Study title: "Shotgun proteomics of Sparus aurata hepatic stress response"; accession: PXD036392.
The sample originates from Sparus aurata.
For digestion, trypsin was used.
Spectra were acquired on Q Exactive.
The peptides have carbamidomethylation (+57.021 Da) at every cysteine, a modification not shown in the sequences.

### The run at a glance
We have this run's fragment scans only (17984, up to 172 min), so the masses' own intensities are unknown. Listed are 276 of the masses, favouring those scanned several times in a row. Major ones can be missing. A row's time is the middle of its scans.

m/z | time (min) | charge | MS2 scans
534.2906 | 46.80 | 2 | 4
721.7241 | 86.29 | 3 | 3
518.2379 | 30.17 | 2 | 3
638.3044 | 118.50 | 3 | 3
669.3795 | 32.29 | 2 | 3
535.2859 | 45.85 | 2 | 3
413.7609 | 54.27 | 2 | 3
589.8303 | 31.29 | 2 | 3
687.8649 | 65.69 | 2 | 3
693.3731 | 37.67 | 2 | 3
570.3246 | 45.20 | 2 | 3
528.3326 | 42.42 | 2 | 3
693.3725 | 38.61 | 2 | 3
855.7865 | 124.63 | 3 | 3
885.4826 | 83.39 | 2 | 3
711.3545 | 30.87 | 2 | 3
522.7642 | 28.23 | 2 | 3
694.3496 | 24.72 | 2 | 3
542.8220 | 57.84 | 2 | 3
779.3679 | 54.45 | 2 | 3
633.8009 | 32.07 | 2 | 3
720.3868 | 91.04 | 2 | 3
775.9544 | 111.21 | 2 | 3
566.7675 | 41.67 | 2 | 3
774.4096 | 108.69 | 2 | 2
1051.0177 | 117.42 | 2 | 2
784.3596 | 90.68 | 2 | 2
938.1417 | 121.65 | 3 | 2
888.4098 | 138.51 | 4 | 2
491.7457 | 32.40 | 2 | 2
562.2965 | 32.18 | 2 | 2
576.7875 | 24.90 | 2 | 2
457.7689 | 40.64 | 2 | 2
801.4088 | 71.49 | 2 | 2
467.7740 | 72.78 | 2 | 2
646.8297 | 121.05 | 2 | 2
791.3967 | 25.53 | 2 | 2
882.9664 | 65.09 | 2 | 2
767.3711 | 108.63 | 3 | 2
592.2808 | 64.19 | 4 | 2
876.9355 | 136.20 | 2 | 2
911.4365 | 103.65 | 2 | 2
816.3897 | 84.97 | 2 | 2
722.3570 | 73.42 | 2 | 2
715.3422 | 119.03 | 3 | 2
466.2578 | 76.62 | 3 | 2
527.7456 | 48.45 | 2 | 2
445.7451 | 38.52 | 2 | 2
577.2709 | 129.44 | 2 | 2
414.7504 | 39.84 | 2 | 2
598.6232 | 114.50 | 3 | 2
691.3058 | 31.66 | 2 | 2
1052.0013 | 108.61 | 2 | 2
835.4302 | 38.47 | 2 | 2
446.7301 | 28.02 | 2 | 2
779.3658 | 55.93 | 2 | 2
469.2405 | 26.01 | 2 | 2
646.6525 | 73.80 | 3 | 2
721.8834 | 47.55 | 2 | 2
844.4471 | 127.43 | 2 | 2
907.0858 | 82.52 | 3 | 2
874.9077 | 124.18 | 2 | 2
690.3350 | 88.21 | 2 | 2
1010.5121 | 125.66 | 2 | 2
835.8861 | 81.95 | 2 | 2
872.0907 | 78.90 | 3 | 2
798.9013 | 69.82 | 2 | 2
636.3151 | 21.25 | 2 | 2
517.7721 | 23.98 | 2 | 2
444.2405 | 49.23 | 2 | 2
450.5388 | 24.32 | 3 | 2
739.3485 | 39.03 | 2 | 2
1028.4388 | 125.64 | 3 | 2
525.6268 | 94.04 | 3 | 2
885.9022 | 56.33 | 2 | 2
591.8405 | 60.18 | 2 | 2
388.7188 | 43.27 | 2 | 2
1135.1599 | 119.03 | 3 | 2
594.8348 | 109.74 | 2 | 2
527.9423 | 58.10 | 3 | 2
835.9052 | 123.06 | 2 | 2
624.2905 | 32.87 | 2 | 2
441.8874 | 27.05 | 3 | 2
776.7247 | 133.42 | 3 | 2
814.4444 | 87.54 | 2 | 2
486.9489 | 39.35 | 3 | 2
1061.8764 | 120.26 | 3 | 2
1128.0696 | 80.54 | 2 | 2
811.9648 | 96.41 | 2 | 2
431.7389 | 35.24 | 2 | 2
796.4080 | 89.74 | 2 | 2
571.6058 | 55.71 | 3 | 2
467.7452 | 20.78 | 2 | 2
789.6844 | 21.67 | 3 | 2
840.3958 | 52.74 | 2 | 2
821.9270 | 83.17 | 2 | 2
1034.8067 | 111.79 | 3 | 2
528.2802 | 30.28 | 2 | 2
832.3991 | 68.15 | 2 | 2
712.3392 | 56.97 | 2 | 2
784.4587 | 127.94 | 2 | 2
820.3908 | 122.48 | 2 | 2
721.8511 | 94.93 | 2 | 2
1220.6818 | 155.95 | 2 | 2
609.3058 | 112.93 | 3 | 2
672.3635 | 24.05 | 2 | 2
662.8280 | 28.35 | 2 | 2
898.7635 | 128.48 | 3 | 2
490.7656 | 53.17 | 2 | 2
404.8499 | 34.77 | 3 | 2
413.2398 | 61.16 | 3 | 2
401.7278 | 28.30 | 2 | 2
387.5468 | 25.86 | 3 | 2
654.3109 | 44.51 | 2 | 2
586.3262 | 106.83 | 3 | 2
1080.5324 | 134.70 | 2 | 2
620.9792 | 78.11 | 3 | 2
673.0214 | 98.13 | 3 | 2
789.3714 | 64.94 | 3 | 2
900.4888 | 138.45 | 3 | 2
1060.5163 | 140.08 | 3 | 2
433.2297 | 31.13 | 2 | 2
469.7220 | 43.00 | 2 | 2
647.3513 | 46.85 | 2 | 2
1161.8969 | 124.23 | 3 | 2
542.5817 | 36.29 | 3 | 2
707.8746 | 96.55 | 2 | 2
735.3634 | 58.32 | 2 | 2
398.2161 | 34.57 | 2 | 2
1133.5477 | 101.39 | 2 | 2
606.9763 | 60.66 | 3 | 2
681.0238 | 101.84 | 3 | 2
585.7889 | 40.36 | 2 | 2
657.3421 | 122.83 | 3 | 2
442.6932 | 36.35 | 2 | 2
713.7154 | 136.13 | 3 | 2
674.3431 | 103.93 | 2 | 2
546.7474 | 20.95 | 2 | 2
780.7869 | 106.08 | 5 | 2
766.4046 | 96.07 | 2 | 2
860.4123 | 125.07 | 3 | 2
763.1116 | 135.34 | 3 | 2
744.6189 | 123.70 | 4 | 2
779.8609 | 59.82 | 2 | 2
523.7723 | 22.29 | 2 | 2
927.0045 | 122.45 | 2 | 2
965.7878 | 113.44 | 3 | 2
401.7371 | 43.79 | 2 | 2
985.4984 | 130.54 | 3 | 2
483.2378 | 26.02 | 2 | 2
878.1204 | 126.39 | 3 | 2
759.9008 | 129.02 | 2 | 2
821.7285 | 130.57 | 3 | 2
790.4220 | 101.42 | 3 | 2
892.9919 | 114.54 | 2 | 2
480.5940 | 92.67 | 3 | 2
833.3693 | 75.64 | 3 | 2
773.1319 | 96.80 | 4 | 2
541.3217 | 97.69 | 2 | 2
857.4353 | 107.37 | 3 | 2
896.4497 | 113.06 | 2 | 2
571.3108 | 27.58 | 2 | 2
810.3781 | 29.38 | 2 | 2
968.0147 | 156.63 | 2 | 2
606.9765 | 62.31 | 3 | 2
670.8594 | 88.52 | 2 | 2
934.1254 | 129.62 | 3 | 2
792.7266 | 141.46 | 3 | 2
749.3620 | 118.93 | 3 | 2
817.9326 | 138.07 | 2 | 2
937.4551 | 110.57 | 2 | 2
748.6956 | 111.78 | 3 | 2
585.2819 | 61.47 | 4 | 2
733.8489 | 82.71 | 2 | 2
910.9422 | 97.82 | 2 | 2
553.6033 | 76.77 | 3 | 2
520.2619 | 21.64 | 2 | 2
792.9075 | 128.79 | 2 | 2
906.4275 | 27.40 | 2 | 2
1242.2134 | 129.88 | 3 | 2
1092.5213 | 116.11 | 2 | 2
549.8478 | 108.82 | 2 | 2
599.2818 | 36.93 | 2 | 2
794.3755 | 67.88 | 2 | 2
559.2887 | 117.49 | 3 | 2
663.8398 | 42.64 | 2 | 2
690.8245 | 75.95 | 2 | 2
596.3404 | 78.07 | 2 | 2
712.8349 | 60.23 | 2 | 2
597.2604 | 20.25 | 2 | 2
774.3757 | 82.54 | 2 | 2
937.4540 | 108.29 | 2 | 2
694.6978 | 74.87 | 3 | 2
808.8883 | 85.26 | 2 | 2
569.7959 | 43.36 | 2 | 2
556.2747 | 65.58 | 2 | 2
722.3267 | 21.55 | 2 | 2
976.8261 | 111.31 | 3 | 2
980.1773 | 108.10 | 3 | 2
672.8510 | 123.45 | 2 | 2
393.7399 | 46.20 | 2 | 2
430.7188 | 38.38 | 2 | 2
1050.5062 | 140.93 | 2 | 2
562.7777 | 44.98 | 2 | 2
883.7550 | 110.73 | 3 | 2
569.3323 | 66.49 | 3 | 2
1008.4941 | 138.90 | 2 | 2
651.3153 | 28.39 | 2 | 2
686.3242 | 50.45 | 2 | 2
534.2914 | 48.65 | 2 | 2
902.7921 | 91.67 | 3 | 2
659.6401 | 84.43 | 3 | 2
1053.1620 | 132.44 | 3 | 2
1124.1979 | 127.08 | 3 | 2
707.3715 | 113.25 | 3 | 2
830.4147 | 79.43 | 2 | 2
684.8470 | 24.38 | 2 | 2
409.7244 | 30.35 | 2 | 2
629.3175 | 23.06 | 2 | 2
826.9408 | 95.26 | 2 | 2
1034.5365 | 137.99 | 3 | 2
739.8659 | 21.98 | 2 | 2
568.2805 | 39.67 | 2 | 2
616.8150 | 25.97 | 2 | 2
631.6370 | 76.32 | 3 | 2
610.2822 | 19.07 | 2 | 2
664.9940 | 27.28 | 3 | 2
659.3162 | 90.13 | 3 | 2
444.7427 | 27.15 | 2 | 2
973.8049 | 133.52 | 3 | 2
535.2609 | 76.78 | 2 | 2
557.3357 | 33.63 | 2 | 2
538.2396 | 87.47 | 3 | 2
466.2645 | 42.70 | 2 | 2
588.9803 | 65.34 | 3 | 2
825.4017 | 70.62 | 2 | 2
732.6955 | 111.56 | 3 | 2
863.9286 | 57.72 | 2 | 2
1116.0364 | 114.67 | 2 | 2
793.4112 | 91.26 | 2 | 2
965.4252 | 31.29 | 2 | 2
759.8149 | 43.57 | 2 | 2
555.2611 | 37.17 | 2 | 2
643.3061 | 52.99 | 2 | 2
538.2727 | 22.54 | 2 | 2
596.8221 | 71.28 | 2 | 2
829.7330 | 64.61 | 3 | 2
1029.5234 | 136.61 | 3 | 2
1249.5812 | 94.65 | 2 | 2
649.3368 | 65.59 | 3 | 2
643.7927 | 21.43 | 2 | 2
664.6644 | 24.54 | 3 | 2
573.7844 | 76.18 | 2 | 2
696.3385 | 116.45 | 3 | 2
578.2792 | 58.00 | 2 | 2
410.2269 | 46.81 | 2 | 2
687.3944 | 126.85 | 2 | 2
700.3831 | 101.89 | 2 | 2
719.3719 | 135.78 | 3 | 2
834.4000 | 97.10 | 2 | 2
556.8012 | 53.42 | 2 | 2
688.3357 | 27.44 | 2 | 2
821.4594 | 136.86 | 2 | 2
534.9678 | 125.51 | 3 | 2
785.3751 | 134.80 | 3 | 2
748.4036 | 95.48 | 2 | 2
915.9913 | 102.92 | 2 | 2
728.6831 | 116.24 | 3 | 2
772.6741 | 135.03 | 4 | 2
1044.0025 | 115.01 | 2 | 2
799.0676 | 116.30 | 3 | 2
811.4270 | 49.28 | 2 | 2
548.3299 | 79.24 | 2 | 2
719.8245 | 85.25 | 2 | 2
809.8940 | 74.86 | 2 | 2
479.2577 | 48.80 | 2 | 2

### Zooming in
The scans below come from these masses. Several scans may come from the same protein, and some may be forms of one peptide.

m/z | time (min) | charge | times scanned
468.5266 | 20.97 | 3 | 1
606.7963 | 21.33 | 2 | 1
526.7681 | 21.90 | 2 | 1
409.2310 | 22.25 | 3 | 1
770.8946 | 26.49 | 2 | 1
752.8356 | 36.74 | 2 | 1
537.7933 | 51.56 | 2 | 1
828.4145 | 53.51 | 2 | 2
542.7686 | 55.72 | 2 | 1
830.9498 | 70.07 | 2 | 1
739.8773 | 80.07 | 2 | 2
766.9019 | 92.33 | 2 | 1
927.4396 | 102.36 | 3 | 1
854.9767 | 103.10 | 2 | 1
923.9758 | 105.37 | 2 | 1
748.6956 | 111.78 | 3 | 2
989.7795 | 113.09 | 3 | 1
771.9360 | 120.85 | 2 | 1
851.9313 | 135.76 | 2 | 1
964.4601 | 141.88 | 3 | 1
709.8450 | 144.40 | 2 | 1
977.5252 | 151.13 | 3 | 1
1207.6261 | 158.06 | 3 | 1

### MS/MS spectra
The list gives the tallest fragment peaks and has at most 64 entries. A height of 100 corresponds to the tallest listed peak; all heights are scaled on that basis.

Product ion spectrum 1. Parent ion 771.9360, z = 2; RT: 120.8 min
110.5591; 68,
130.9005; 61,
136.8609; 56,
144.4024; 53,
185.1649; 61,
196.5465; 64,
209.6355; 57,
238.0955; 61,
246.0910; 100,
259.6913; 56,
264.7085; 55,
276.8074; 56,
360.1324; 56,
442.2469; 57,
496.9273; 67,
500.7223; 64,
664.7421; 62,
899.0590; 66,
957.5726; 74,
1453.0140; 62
Possible identities: {"NMNLLNTQLQILK": "90%"}
Protein: Bactericidal permeability-increasing protein (LOC115583869, A0A671Z349)
Annotated peaks:
* 246.0910 = b2
* 957.5726 = y8
* 360.1324 = b3

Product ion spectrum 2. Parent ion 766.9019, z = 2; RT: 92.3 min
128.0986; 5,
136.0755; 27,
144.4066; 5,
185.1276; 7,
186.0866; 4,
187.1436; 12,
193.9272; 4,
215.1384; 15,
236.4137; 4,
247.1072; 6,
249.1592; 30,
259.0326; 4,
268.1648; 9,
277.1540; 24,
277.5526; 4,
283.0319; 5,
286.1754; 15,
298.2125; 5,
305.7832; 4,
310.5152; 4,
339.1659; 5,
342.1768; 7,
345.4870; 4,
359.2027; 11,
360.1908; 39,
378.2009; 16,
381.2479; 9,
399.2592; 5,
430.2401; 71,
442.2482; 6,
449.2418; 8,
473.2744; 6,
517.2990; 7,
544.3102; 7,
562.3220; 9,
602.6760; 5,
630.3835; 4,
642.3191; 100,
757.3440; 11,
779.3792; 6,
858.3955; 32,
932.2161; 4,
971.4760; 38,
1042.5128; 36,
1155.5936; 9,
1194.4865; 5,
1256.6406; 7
Possible identities: {"LYTLALTDPDAPSR": "99%"}
Protein: Phosphatidylethanolamine binding protein 1 (pebp1, A0A671XG20)
Annotated peaks:
* 642.3191 = y6
* 430.2401 = y4
* 360.1908 = b3-H2O
* 971.4760 = y9
* 1042.5128 = y10
* 858.3955 = y8
* 249.1592 = a2
* 136.0755 = Imm-Y
* 277.1540 = b2
* 378.2009 = b3
* 286.1754 = internal-TLA
* 215.1384 = internal-TL
* 187.1436 = internal-TL-CO
* 359.2027 = y3
* 757.3440 = y7
* 268.1648 = internal-TLA-H2O
* 562.3220 = b5
* 1155.5936 = y11
* 544.3102 = b5-H2O
* 1256.6406 = y12
* 342.1768 = y3-NH3
* 185.1276 = internal-LA
* 473.2744 = b4-H2O
* 399.2592 = internal-TLAL
* 298.2125 = internal-LAL

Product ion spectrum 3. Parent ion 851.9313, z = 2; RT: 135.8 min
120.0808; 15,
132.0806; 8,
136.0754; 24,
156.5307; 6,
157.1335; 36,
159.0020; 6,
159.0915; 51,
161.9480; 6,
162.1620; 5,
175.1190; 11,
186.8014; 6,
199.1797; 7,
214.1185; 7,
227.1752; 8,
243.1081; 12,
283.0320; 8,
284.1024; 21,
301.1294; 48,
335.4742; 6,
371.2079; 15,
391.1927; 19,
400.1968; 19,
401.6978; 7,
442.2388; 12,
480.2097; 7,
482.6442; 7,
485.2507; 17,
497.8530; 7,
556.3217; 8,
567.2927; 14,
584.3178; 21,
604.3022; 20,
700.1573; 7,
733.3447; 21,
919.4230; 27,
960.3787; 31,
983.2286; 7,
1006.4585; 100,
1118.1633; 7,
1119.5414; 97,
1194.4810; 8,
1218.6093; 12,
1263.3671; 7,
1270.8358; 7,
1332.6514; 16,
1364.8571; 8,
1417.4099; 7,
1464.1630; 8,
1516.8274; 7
Possible identities: {"AIWNVISWENVSER": "99%"}
Protein: Superoxide dismutase (Mn-SOD, M9P0B0)
Annotated peaks:
* 1006.4585 = y8
* 1119.5414 = y9
* 159.0915 = Imm-W
* 301.1294 = internal-WN
* 157.1335 = a2
* 919.4230 = y7
* 584.3178 = b5
* 733.3447 = y6
* 604.3022 = y5
* 391.1927 = y3
* 400.1968 = internal-WNV
* 485.2507 = b4
* 1332.6514 = y11
* 371.2079 = b3
* 567.2927 = b5-NH3
* 1218.6093 = y10
* 175.1190 = y1
* 556.3217 = a5
* 214.1185 = internal-NV

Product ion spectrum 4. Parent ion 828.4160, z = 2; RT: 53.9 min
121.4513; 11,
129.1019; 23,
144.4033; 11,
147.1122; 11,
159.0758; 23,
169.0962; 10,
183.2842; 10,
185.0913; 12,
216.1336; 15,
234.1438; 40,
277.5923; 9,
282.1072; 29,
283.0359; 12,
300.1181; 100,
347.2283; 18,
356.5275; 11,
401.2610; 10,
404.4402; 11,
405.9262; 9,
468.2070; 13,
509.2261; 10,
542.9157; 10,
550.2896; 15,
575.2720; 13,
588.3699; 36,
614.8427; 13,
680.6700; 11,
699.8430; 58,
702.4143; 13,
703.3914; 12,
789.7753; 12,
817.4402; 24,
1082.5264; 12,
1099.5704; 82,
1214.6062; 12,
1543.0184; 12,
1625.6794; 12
Possible identities: {"TGVPSDPANNN(+0.98)GALISK": "80%", "TGVPSDPANN(+0.98)NGALISK": "15%"}
These differ only in where the modification sits.
Protein: 2-aminomuconic semialdehyde dehydrogenase (ALDH8A1, A0A671W9X5)
Annotated peaks, taking the likeliest candidate:
* 300.1181 = internal-PSD
* 1099.5704 = y11
* 699.8430 = y14++
* 234.1438 = y2
* 588.3699 = y6
* 282.1072 = internal-PSD-H2O
* 817.4402 = y8
* 159.0758 = b2
* 129.1019 = y1-H2O
* 347.2283 = y3
* 550.2896 = y11++
* 216.1336 = y2-H2O
* 468.2070 = internal-PSDPA
* 1214.6062 = y12
* 703.3914 = y7
* 185.0913 = internal-PS
* 147.1122 = y1
* 169.0962 = internal-PA

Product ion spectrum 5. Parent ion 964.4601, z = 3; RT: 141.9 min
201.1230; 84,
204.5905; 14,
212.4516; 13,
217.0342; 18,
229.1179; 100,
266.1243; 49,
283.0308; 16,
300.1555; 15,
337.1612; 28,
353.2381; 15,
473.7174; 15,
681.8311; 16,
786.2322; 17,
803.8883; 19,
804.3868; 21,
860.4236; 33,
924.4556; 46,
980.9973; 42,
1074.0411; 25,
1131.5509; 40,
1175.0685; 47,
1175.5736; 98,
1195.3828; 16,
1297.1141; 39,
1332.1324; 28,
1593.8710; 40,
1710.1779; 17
Possible identities: {"VEADQSDWLQLLTQTAEESRSEAER": "90%"}
Protein: Ribosome binding protein 1b (LOC115581698, A0A671V3Q8)
Annotated peaks:
* 229.1179 = b2
* 1175.5736 = y20++ isotope
* 201.1230 = a2
* 1175.0685 = y20++
* 924.4556 = y16++
* 980.9973 = y17++
* 1131.5509 = y19++
* 860.4236 = y15++
* 1332.1324 = y23++
* 1074.0411 = y18++
* 804.3868 = y14++ isotope
* 803.8883 = y14++
* 300.1555 = b3
* 473.7174 = y8-NH3++

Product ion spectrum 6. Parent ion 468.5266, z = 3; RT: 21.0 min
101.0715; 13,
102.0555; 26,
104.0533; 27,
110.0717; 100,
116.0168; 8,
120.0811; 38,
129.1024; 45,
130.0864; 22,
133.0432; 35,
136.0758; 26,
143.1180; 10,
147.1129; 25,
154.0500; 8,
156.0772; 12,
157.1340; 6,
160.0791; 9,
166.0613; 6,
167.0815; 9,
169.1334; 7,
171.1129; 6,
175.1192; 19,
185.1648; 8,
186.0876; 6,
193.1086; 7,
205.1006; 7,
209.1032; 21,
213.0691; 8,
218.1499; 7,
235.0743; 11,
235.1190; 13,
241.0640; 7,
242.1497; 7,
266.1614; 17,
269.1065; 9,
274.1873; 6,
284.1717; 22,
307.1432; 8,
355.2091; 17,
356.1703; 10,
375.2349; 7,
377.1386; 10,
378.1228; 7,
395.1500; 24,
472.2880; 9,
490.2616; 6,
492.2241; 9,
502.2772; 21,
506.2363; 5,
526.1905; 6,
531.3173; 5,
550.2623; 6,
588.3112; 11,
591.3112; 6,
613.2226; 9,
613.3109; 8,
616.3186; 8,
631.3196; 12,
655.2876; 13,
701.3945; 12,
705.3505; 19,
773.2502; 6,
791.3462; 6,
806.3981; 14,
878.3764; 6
Possible identities: {"CPHMSCEFAHK": "99%"}
Protein: Fetuin B (LOC115591718, A0A671VS13)
Annotated peaks:
* 110.0717 = Imm-H
* 129.1024 = y1-H2O
* 120.0811 = Imm-F
* 133.0432 = a1
* 104.0533 = Imm-M
* 102.0555 = Imm-E
* 147.1129 = y1
* 395.1500 = b3
* 130.0864 = y1-NH3
* 284.1717 = y2
* 502.2772 = y4
* 209.1032 = internal-AH
* 355.2091 = y3
* 266.1614 = y2-H2O
* 235.1190 = internal-PH
* 631.3196 = y5
* 377.1386 = b3-H2O
* 356.1703 = internal-FAH
* 613.2226 = b5
* 269.1065 = internal-HM
* 613.3109 = y5-H2O
* 378.1228 = b6-H2O++
* 526.1905 = b4
* 878.3764 = y7
* 773.2502 = b6
* 791.3462 = y6

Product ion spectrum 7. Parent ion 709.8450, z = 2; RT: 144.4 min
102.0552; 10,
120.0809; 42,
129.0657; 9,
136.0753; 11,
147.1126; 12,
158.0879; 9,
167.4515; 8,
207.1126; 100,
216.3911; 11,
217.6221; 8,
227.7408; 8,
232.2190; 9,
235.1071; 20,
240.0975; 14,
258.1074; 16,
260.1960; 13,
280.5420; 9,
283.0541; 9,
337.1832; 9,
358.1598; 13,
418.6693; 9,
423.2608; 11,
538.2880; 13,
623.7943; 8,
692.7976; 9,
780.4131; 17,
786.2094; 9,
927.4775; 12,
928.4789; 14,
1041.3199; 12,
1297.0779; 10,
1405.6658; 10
Possible identities: {"SFEQFLEDYLK": "99%"}
Protein: Sulfotransferase (LOC115575714, A0A671Z0J8)
Annotated peaks:
* 207.1126 = a2
* 120.0809 = Imm-F
* 235.1071 = b2
* 780.4131 = y6
* 258.1074 = internal-EQ
* 240.0975 = internal-EQ-H2O
* 538.2880 = y4
* 260.1960 = y2
* 358.1598 = internal-LED
* 147.1126 = y1
* 927.4775 = y7
* 423.2608 = y3
* 136.0753 = Imm-Y
* 102.0552 = Imm-E

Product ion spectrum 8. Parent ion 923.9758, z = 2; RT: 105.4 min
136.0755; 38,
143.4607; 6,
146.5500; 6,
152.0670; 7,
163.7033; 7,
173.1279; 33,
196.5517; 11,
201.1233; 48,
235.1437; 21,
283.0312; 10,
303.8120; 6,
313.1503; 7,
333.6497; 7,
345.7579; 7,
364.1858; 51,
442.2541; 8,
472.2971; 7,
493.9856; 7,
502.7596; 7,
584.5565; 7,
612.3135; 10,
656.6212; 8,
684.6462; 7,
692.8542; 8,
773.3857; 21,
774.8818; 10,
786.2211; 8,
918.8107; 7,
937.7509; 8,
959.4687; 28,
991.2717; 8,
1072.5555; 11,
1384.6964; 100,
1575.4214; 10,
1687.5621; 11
Possible identities: {"TVYVPSGALWGGQDIQR": "90%"}
Protein: Aspartate dehydrogenase domain-containing protein (aspdh, A0A671VRU8)
Annotated peaks:
* 1384.6964 = y13
* 364.1858 = b3
* 201.1233 = b2
* 136.0755 = Imm-Y
* 173.1279 = a2
* 959.4687 = y8
* 773.3857 = y7
* 1072.5555 = y9
* 612.3135 = internal-PSGALW
* 692.8542 = y13++
* 313.1503 = internal-PSGA

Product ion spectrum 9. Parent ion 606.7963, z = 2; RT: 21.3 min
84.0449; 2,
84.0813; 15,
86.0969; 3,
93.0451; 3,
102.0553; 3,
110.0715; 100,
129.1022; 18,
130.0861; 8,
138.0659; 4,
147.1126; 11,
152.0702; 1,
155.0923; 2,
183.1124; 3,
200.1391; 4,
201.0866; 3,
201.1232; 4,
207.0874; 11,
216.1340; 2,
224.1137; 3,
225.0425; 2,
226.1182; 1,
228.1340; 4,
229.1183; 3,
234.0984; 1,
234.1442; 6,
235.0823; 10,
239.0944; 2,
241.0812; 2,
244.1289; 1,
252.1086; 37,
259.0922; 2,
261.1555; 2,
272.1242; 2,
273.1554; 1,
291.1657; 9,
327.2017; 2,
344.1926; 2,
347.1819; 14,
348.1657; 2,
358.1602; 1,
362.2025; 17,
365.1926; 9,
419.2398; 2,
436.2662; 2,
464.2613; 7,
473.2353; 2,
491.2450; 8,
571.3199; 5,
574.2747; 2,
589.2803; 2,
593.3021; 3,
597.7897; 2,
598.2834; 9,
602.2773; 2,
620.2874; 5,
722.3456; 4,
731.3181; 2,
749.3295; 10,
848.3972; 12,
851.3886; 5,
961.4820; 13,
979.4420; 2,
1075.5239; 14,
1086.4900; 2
Possible identities: {"HNLVEEEAGSK": "99%"}
Protein: Elastase 3 like (ela3l, A0A671XWU4)
Annotated peaks:
* 110.0715 = Imm-H
* 252.1086 = b2
* 129.1022 = y1-H2O
* 362.2025 = y4
* 84.0813 = Imm-K-NH3
* 1075.5239 = y10
* 347.1819 = b3-H2O
* 961.4820 = y9
* 848.3972 = y8
* 147.1126 = y1
* 235.0823 = b2-NH3
* 749.3295 = y7
* 365.1926 = b3
* 291.1657 = y3
* 598.2834 = precursor-NH3++
* 491.2450 = y5
* 130.0861 = y1-NH3
* 464.2613 = b4
* 234.1442 = y2
* 620.2874 = y6
* 851.3886 = b7
* 201.1232 = internal-VE-CO
* 228.1340 = internal-NL
* 200.1391 = internal-NL-CO
* 722.3456 = b6
* 593.3021 = b5
* 201.0866 = internal-EA
* 224.1137 = a2
* 86.0969 = Imm-L/I
* 102.0553 = Imm-E
* 229.1183 = internal-VE
* 216.1340 = y2-H2O
* 327.2017 = internal-NLV
* 84.0449 = Imm-E-H2O
* 259.0922 = internal-EE
* 731.3181 = y7-H2O
* 597.7897 = precursor-H2O++
* 348.1657 = b3-NH3
* 436.2662 = a4
* 602.2773 = y6-H2O
* 241.0812 = internal-EE-H2O
* 979.4420 = b9
* 344.1926 = y4-H2O
* 473.2353 = y5-H2O
* 234.0984 = b2-H2O
* 358.1602 = internal-VEE
* 273.1554 = y3-H2O

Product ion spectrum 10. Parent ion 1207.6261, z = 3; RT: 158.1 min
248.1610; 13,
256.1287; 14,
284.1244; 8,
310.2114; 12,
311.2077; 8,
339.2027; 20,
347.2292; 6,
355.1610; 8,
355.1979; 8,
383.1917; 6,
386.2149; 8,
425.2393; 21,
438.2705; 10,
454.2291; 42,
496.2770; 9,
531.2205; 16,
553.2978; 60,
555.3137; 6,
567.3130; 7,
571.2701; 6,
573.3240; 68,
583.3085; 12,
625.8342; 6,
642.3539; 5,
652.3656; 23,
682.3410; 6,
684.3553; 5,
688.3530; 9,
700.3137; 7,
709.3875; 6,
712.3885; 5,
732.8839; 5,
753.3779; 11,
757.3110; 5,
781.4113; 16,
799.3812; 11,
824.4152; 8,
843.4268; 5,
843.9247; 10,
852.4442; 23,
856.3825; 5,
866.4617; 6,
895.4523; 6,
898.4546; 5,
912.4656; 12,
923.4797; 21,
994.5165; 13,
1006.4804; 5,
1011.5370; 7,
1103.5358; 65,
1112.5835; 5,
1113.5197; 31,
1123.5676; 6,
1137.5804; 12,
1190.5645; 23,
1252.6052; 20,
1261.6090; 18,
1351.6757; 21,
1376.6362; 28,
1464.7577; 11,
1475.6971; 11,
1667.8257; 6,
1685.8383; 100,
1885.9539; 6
Possible identities: {"VDPAAVVEAAAEEVLVTATVPLVDASPGNFDPEVTK": "99%"}
Protein: Ribosome binding protein 1b (LOC115581698, A0A671V3Q8)
Annotated peaks:
* 1685.8383 = y16
* 573.3240 = y5
* 1103.5358 = y10
* 553.2978 = b6
* 454.2291 = b5
* 1376.6362 = y13
* 652.3656 = b7
* 1190.5645 = y11
* 852.4442 = b9
* 923.4797 = b10
* 425.2393 = internal-PLVD
* 1351.6757 = b14
* 339.2027 = internal-PAAV
* 1252.6052 = b13
* 1261.6090 = y12
* 531.2205 = internal-PGNFD
* 781.4113 = b8
* 256.1287 = internal-ASP
* 248.1610 = y2
* 994.5165 = b11
* 583.3085 = internal-PLVDAS
* 310.2114 = internal-VPL
* 1464.7577 = b15
* 1475.6971 = y14
* 438.2705 = internal-PAAVV
* 843.9247 = y16++ isotope
* 688.3530 = y6
* 496.2770 = internal-PLVDA
* 355.1979 = a4
* 355.1610 = internal-DPAA
* 284.1244 = internal-DPA
* 567.3130 = internal-PAAVVE
* 1123.5676 = b12
* 347.2292 = y3
* 383.1917 = b4
* 555.3137 = y5-H2O
* 1885.9539 = y18
* 1667.8257 = y16-H2O
* 843.4268 = y16++
* 1006.4804 = y9

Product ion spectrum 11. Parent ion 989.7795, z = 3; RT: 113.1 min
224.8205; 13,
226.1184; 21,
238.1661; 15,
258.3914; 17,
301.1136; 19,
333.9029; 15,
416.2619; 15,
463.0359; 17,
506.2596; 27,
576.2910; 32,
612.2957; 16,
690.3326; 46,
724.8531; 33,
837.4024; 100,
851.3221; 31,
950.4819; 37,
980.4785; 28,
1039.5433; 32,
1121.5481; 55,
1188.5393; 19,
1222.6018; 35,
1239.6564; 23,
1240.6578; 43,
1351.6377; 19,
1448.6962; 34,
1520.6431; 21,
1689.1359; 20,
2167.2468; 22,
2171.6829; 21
Possible identities: {"YKVDYPQMYSEDPETGNIFNCIQR": "90%"}
Protein: Glutathione S-transferase 3, mitochondrial (MGST3, A0A671W1S7)
Annotated peaks:
* 837.4024 = y6
* 1121.5481 = y9
* 690.3326 = y5
* 950.4819 = y7
* 1222.6018 = y10
* 1448.6962 = y12
* 724.8531 = y12++
* 576.2910 = y4
* 506.2596 = b4
* 226.1184 = internal-PQ
* 1188.5393 = b9
* 1351.6377 = y11
* 612.2957 = internal-PETGNI
* 416.2619 = y3

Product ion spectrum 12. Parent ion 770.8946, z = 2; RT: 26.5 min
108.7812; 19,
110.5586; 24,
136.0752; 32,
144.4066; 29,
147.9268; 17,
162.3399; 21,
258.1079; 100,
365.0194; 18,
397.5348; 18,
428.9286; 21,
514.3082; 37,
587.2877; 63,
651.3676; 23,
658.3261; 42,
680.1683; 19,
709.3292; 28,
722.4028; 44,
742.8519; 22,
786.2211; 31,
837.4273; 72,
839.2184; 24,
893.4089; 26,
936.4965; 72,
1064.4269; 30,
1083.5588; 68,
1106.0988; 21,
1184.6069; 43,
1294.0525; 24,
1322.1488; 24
Possible identities: {"AGEVTFVDAHRPNK": "99%"}
Protein: Serine/arginine-rich splicing factor 5 (srsf5a, A0A671YNW8)
Annotated peaks:
* 258.1079 = b3
* 936.4965 = y8
* 837.4273 = y7
* 1083.5588 = y9
* 587.2877 = b6-H2O
* 722.4028 = y6
* 1184.6069 = y10
* 514.3082 = y4
* 651.3676 = y5

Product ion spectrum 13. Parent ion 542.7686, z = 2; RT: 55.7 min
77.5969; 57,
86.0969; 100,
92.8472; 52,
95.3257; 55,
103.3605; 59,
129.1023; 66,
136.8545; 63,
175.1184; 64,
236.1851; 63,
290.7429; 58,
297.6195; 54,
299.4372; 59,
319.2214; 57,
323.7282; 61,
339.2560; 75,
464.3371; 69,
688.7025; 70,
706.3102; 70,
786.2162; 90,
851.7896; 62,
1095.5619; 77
Possible identities: not identified

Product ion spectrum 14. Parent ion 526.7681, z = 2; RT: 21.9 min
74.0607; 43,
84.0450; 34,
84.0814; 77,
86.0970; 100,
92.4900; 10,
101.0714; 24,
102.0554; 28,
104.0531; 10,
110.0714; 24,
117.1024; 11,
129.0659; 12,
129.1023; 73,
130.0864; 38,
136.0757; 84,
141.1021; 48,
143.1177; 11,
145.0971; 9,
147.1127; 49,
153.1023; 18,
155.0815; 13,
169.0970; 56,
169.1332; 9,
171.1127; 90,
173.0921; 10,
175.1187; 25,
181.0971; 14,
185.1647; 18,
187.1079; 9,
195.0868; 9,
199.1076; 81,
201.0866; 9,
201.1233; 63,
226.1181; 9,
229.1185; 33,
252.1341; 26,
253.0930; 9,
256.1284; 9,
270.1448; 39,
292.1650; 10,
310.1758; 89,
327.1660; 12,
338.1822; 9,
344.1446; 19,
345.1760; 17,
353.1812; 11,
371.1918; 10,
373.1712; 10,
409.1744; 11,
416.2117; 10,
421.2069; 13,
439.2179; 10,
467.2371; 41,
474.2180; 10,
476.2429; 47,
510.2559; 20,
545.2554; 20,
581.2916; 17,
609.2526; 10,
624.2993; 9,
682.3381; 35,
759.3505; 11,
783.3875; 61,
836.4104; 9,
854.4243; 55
Possible identities: {"TPATTAAEYK": "99%"}
Protein: Calnexin (CANX, A0A671UDM8)
Annotated peaks:
* 171.1127 = a2
* 310.1758 = y2
* 136.0757 = Imm-Y
* 199.1076 = b2
* 84.0814 = Imm-K-NH3
* 129.1023 = y1-H2O
* 783.3875 = y7
* 169.0970 = internal-PA
* 854.4243 = y8
* 147.1127 = y1
* 141.1021 = internal-PA-CO
* 476.2429 = y9++
* 74.0607 = a1
* 467.2371 = y9-H2O++
* 270.1448 = b3
* 130.0864 = y1-NH3
* 682.3381 = y6
* 84.0450 = Imm-E-H2O
* 102.0554 = Imm-E
* 252.1341 = b3-H2O
* 510.2559 = y4
* 345.1760 = internal-ATTA
* 581.2916 = y5
* 181.0971 = b2-H2O
* 421.2069 = y3-H2O
* 155.0815 = internal-AT-H2O
* 353.1812 = b4-H2O
* 292.1650 = y2-H2O
* 371.1918 = b4
* 373.1712 = internal-TAAE
* 439.2179 = y3
* 173.0921 = internal-AT
* 145.0971 = internal-AT-CO
* 201.0866 = internal-AE
* 836.4104 = y8-H2O

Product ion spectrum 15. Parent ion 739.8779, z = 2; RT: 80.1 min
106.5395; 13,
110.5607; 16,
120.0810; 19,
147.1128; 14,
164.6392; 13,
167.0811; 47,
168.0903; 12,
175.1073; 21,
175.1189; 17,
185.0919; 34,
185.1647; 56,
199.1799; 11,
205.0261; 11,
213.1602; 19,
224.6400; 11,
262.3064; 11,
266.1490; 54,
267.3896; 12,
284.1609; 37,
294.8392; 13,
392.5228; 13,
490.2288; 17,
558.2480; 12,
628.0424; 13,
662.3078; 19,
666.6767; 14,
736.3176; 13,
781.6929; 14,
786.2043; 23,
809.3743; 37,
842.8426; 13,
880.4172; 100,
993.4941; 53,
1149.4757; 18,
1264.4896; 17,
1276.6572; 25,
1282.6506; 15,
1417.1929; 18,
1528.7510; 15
Possible identities: {"TTPSVIAFTAEGER": "99%"}
Protein: Stress-70 protein, mitochondrial (HSPA9, A0A671VRA1)
Annotated peaks:
* 880.4172 = y8
* 266.1490 = internal-PSV-H2O
* 993.4941 = y9
* 809.3743 = y7
* 284.1609 = internal-PSV
* 185.0919 = b2-H2O
* 1276.6572 = y12
* 175.1073 = a2
* 120.0810 = Imm-F
* 662.3078 = y6
* 490.2288 = y4
* 175.1189 = y1

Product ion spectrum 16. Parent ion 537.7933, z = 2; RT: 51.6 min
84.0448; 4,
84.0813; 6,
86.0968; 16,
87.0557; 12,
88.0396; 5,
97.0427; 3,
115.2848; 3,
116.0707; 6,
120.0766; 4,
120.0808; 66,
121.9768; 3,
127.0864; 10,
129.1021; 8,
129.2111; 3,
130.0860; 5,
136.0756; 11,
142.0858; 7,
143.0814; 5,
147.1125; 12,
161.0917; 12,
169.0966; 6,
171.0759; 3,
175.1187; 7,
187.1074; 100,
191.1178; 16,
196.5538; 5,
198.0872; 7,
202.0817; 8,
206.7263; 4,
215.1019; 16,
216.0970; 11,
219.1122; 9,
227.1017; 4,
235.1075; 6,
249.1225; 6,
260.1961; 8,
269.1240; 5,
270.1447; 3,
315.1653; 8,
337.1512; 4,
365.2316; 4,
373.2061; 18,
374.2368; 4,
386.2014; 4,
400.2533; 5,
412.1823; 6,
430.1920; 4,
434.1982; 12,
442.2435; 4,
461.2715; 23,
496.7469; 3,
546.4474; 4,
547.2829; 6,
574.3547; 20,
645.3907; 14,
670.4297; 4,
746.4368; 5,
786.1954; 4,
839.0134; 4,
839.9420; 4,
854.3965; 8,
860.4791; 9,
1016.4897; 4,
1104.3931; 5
Possible identities: {"DVNTAISNIK": "99%"}
Protein: Tubulin alpha chain (TUBA4A, A0A671YEZ2)
Annotated peaks:
* 187.1074 = a2
* 461.2715 = y4
* 574.3547 = y5
* 373.2061 = internal-TAIS
* 86.0968 = Imm-L/I
* 215.1019 = b2
* 645.3907 = y6
* 87.0557 = Imm-N
* 147.1125 = y1
* 216.0970 = internal-NT
* 860.4791 = y8
* 129.1021 = y1-H2O
* 315.1653 = internal-VNT
* 202.0817 = internal-SN
* 260.1961 = y2
* 198.0872 = internal-NT-H2O
* 84.0813 = Imm-K-NH3
* 412.1823 = b4-H2O
* 746.4368 = y7
* 130.0860 = y1-NH3
* 88.0396 = a1
* 430.1920 = b4
* 374.2368 = y3
* 386.2014 = internal-VNTA

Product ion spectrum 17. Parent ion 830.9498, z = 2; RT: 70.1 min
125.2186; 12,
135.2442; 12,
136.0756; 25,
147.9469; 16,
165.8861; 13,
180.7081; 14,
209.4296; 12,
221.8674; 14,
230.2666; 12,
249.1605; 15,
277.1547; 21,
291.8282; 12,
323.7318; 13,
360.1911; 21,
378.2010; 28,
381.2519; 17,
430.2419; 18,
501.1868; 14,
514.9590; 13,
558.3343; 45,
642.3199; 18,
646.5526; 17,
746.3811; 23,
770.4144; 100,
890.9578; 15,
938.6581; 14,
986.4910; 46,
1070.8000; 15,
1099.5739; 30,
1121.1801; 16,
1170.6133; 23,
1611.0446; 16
Against scan 2, this peptide measures about 128.10 Da heavier. The peaks in common include scan 2's b2 and b3. Shifted by that mass: that scan's y4 to 558.3343 (y5 here), y6 to 770.4144 (y7 here), y8 to 986.4910 (y9 here), y9 to 1099.5739 (y10 here), y10 to 1170.6133 (y11 here).
Possible identities: {"LYTLALTDPDAPSRK": "99%"}
Protein: Phosphatidylethanolamine binding protein 1 (pebp1, A0A671XG20)
Annotated peaks:
* 770.4144 = y7
* 986.4910 = y9
* 558.3343 = y5
* 1099.5739 = y10
* 378.2010 = b3
* 136.0756 = Imm-Y
* 1170.6133 = y11
* 277.1547 = b2
* 360.1911 = b3-H2O
* 249.1605 = a2

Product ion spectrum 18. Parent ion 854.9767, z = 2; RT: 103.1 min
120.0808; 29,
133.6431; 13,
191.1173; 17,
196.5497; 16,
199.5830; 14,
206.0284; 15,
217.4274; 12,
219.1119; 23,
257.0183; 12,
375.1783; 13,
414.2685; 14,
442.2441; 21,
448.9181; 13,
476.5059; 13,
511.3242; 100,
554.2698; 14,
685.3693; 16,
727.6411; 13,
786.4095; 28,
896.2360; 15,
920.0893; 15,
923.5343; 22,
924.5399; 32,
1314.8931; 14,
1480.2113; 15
Possible identities: {"LFSSHLTPALMPPGLK": "90%"}
Protein: Sulfotransferase (LOC115575714, A0A671Z0J8)
Annotated peaks:
* 511.3242 = y5
* 120.0808 = Imm-F
* 786.4095 = b7
* 923.5343 = y9
* 442.2441 = b8++
* 685.3693 = b6
* 414.2685 = y4
* 554.2698 = b5-H2O

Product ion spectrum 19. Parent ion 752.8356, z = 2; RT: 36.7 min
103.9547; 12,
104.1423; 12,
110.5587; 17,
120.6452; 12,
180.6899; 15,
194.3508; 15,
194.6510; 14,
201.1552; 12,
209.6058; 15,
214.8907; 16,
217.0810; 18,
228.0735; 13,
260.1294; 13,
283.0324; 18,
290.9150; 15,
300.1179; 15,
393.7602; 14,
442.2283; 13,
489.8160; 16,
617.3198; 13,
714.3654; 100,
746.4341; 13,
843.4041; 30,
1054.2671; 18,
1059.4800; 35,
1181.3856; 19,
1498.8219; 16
Possible identities: {"TSEQSEEPAQWGR": "90%"}
Protein: 7-dehydrocholesterol reductase (DHCR7, A0A671TZ88)
Annotated peaks:
* 714.3654 = y6
* 1059.4800 = y9
* 843.4041 = y7
* 300.1179 = b3-H2O
* 617.3198 = y5

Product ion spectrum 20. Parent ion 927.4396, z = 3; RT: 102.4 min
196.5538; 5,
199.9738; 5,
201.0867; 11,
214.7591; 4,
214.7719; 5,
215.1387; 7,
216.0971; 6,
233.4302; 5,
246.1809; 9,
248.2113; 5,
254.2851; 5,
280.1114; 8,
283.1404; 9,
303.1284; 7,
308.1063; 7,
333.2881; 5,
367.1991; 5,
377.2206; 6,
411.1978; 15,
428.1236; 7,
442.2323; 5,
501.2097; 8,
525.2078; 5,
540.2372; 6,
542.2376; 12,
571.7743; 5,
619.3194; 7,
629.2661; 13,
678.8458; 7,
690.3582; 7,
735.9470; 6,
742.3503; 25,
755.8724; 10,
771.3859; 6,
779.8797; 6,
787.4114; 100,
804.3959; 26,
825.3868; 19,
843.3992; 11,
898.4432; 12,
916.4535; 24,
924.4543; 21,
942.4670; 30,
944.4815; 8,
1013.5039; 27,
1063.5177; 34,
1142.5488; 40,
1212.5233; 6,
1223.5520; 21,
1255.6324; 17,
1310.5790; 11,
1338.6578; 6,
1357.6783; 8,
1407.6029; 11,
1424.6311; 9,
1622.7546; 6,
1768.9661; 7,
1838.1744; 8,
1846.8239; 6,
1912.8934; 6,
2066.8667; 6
Possible identities: {"AYHEQLTVAEITNSCFEPANQMVK": "99%"}
Protein: Tubulin alpha chain (TUBA4A, A0A671YEZ2)
Annotated peaks:
* 787.4114 = y7
* 1142.5488 = b10
* 1063.5177 = y9
* 942.4670 = b8
* 1013.5039 = b9
* 742.3503 = b6
* 916.4535 = y8
* 1223.5520 = y10
* 924.4543 = b8-H2O
* 825.3868 = b7-H2O
* 1255.6324 = b11
* 411.1978 = internal-PANQ
* 629.2661 = b5
* 542.2376 = internal-PANQM
* 898.4432 = y8-H2O
* 201.0867 = internal-AE
* 1407.6029 = y12-NH3
* 843.3992 = b7
* 1310.5790 = y11
* 1424.6311 = y12
* 246.1809 = y2
* 283.1404 = internal-PAN
* 501.2097 = b4
* 280.1114 = internal-CF-CO
* 215.1387 = internal-LT
* 308.1063 = internal-CF
* 303.1284 = internal-TNS
* 678.8458 = b12++
* 690.3582 = y6
* 619.3194 = y5
* 216.0971 = internal-TN
* 1338.6578 = b12-H2O
* 377.2206 = y3
* 1846.8239 = b16-H2O
* 571.7743 = b10++

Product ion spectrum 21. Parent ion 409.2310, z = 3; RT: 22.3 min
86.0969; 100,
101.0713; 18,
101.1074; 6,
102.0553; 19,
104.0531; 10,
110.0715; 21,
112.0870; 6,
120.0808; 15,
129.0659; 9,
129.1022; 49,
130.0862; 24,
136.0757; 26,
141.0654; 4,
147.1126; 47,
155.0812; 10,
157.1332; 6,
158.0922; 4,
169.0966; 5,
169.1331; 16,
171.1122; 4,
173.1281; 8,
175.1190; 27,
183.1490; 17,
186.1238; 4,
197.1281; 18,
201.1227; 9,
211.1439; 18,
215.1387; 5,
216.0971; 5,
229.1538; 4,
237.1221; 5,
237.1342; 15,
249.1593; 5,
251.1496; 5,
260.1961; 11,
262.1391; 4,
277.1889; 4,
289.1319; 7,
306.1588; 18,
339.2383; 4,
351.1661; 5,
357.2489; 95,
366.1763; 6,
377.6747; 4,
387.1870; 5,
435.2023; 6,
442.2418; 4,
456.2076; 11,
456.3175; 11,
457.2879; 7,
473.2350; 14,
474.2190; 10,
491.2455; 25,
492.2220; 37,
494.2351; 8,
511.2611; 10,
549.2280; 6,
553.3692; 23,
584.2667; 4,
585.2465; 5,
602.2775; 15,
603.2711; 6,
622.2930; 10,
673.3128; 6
Possible identities: {"KEESQAPVPLK": "99%"}
Protein: SERPINE1 mRNA binding protein 1b (serbp1b, A0A671UR89)
Annotated peaks:
* 86.0969 = Imm-L/I
* 357.2489 = y3
* 129.1022 = y1-H2O
* 147.1126 = y1
* 130.0862 = y1-NH3
* 553.3692 = y5
* 102.0553 = Imm-E
* 197.1281 = internal-PV
* 211.1439 = internal-PL
* 101.0713 = Imm-Q
* 183.1490 = internal-PL-CO
* 169.1331 = internal-PV-CO
* 602.2775 = b5
* 456.3175 = y4
* 260.1961 = y2
* 456.2076 = b4-H2O
* 474.2190 = b4
* 673.3128 = b6
* 101.1074 = a1
* 387.1870 = b3
* 216.0971 = internal-SQ
* 169.0966 = internal-AP
* 585.2465 = b5-NH3
* 277.1889 = y5++
* 584.2667 = b5-H2O
* 339.2383 = y3-H2O

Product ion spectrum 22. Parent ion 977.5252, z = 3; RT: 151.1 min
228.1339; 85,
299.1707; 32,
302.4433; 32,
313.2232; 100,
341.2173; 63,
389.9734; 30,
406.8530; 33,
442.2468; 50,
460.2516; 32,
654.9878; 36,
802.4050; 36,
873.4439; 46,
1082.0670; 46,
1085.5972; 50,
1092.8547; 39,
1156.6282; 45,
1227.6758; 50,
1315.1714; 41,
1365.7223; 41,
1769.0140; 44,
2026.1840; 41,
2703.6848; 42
Possible identities: {"IGGILANELSVDEAALHAAVIAINDAVDR": "90%"}
Protein: IQ motif containing GTPase activating protein 2 (IQGAP2, A0A671TM12)
Annotated peaks:
* 313.2232 = a4
* 228.1339 = b3
* 341.2173 = b4
* 1227.6758 = y12
* 442.2468 = y4-H2O
* 1085.5972 = y10
* 873.4439 = y8
* 1082.0670 = y21++
* 1156.6282 = y11
* 802.4050 = y7
* 460.2516 = y4
* 299.1707 = internal-LAN

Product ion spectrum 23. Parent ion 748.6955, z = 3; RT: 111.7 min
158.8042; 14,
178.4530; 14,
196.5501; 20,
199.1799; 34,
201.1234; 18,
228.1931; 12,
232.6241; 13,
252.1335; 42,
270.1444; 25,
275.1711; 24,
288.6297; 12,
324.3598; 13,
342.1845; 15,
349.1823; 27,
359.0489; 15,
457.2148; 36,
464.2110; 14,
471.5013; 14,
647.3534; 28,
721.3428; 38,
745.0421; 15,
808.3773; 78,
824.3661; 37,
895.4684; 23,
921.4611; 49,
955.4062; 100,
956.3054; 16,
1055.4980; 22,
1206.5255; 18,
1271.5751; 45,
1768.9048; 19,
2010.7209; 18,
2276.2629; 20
Possible identities: {"RNAN(+0.98)GYFMPATVISGISDSSR": "85%"}
Protein: 2-aminomuconic semialdehyde dehydrogenase (ALDH8A1, A0A671W9X5)
Annotated peaks:
* 955.4062 = b8
* 808.3773 = y8
* 921.4611 = y9
* 252.1335 = internal-PAT-H2O
* 721.3428 = y7
* 824.3661 = b7
* 457.2148 = b4
* 349.1823 = y3
* 270.1444 = internal-PAT
* 1206.5255 = b11-H2O
* 201.1234 = internal-TV
* 342.1845 = b3
* 464.2110 = y4

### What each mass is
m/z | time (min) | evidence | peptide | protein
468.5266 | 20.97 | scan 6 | CPHMSCEFAHK | Fetuin B (A0A671VS13)
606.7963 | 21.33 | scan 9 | HNLVEEEAGSK | ela3l
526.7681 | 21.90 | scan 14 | TPATTAAEYK | CANX
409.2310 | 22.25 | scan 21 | KEESQAPVPLK | serbp1b
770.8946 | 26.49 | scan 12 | AGEVTFVDAHRPNK | srsf5a
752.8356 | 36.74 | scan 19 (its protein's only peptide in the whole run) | TSEQSEEPAQWGR | DHCR7 (rests on one peptide)
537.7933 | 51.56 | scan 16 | DVNTAISNIK | TUBA4A
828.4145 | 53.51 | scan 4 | TGVPSDPANNN(+0.98)GALISK (site uncertain) | ALDH8A1
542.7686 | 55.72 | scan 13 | unlabelled | -
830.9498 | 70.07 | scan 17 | LYTLALTDPDAPSRK | pebp1
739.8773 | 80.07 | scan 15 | TTPSVIAFTAEGER | HSPA9
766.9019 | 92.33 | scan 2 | LYTLALTDPDAPSR | pebp1
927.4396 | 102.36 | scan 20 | AYHEQLTVAEITNSCFEPANQMVK | TUBA4A
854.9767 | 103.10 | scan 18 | LFSSHLTPALMPPGLK | Sulfotransferase (A0A671Z0J8)
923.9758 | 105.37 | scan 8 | TVYVPSGALWGGQDIQR | aspdh
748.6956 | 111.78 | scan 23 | RNAN(+0.98)GYFMPATVISGISDSSR | ALDH8A1
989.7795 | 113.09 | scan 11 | YKVDYPQMYSEDPETGNIFNCIQR | MGST3
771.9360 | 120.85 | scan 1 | NMNLLNTQLQILK | Bactericidal permeability-increasing protein (A0A671Z349)
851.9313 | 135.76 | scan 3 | AIWNVISWENVSER | Mn-SOD
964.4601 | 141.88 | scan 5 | VEADQSDWLQLLTQTAEESRSEAER | Ribosome binding protein 1b (A0A671V3Q8)
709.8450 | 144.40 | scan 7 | SFEQFLEDYLK | Sulfotransferase (A0A671Z0J8)
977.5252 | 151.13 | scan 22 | IGGILANELSVDEAALHAAVIAINDAVDR | IQGAP2
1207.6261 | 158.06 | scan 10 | VDPAAVVEAAAEEVLVTATVPLVDASPGNFDPEVTK | Ribosome binding protein 1b (A0A671V3Q8)

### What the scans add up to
- Scans 2 and 17: 2 peptides of Phosphatidylethanolamine binding protein 1 (pebp1, A0A671XG20). These scans cover residues 63-77 of its 187 residues.
- Scans 4 and 23: 2 peptides of 2-aminomuconic semialdehyde dehydrogenase (ALDH8A1, A0A671W9X5). These scans cover residues 317-333 and 367-387 of its 488 residues.
- Scans 5 and 10: 2 peptides of Ribosome binding protein 1b (LOC115581698, A0A671V3Q8). These scans cover residues 149-184 and 660-684 of its 762 residues.
- Scans 7 and 18: 2 peptides of Sulfotransferase (LOC115575714, A0A671Z0J8). These scans cover residues 96-111 and 146-156 of its 283 residues.
- Scans 16 and 20: 2 peptides of Tubulin alpha chain (TUBA4A, A0A671YEZ2). These scans cover residues 281-304 and 327-336 of its 449 residues.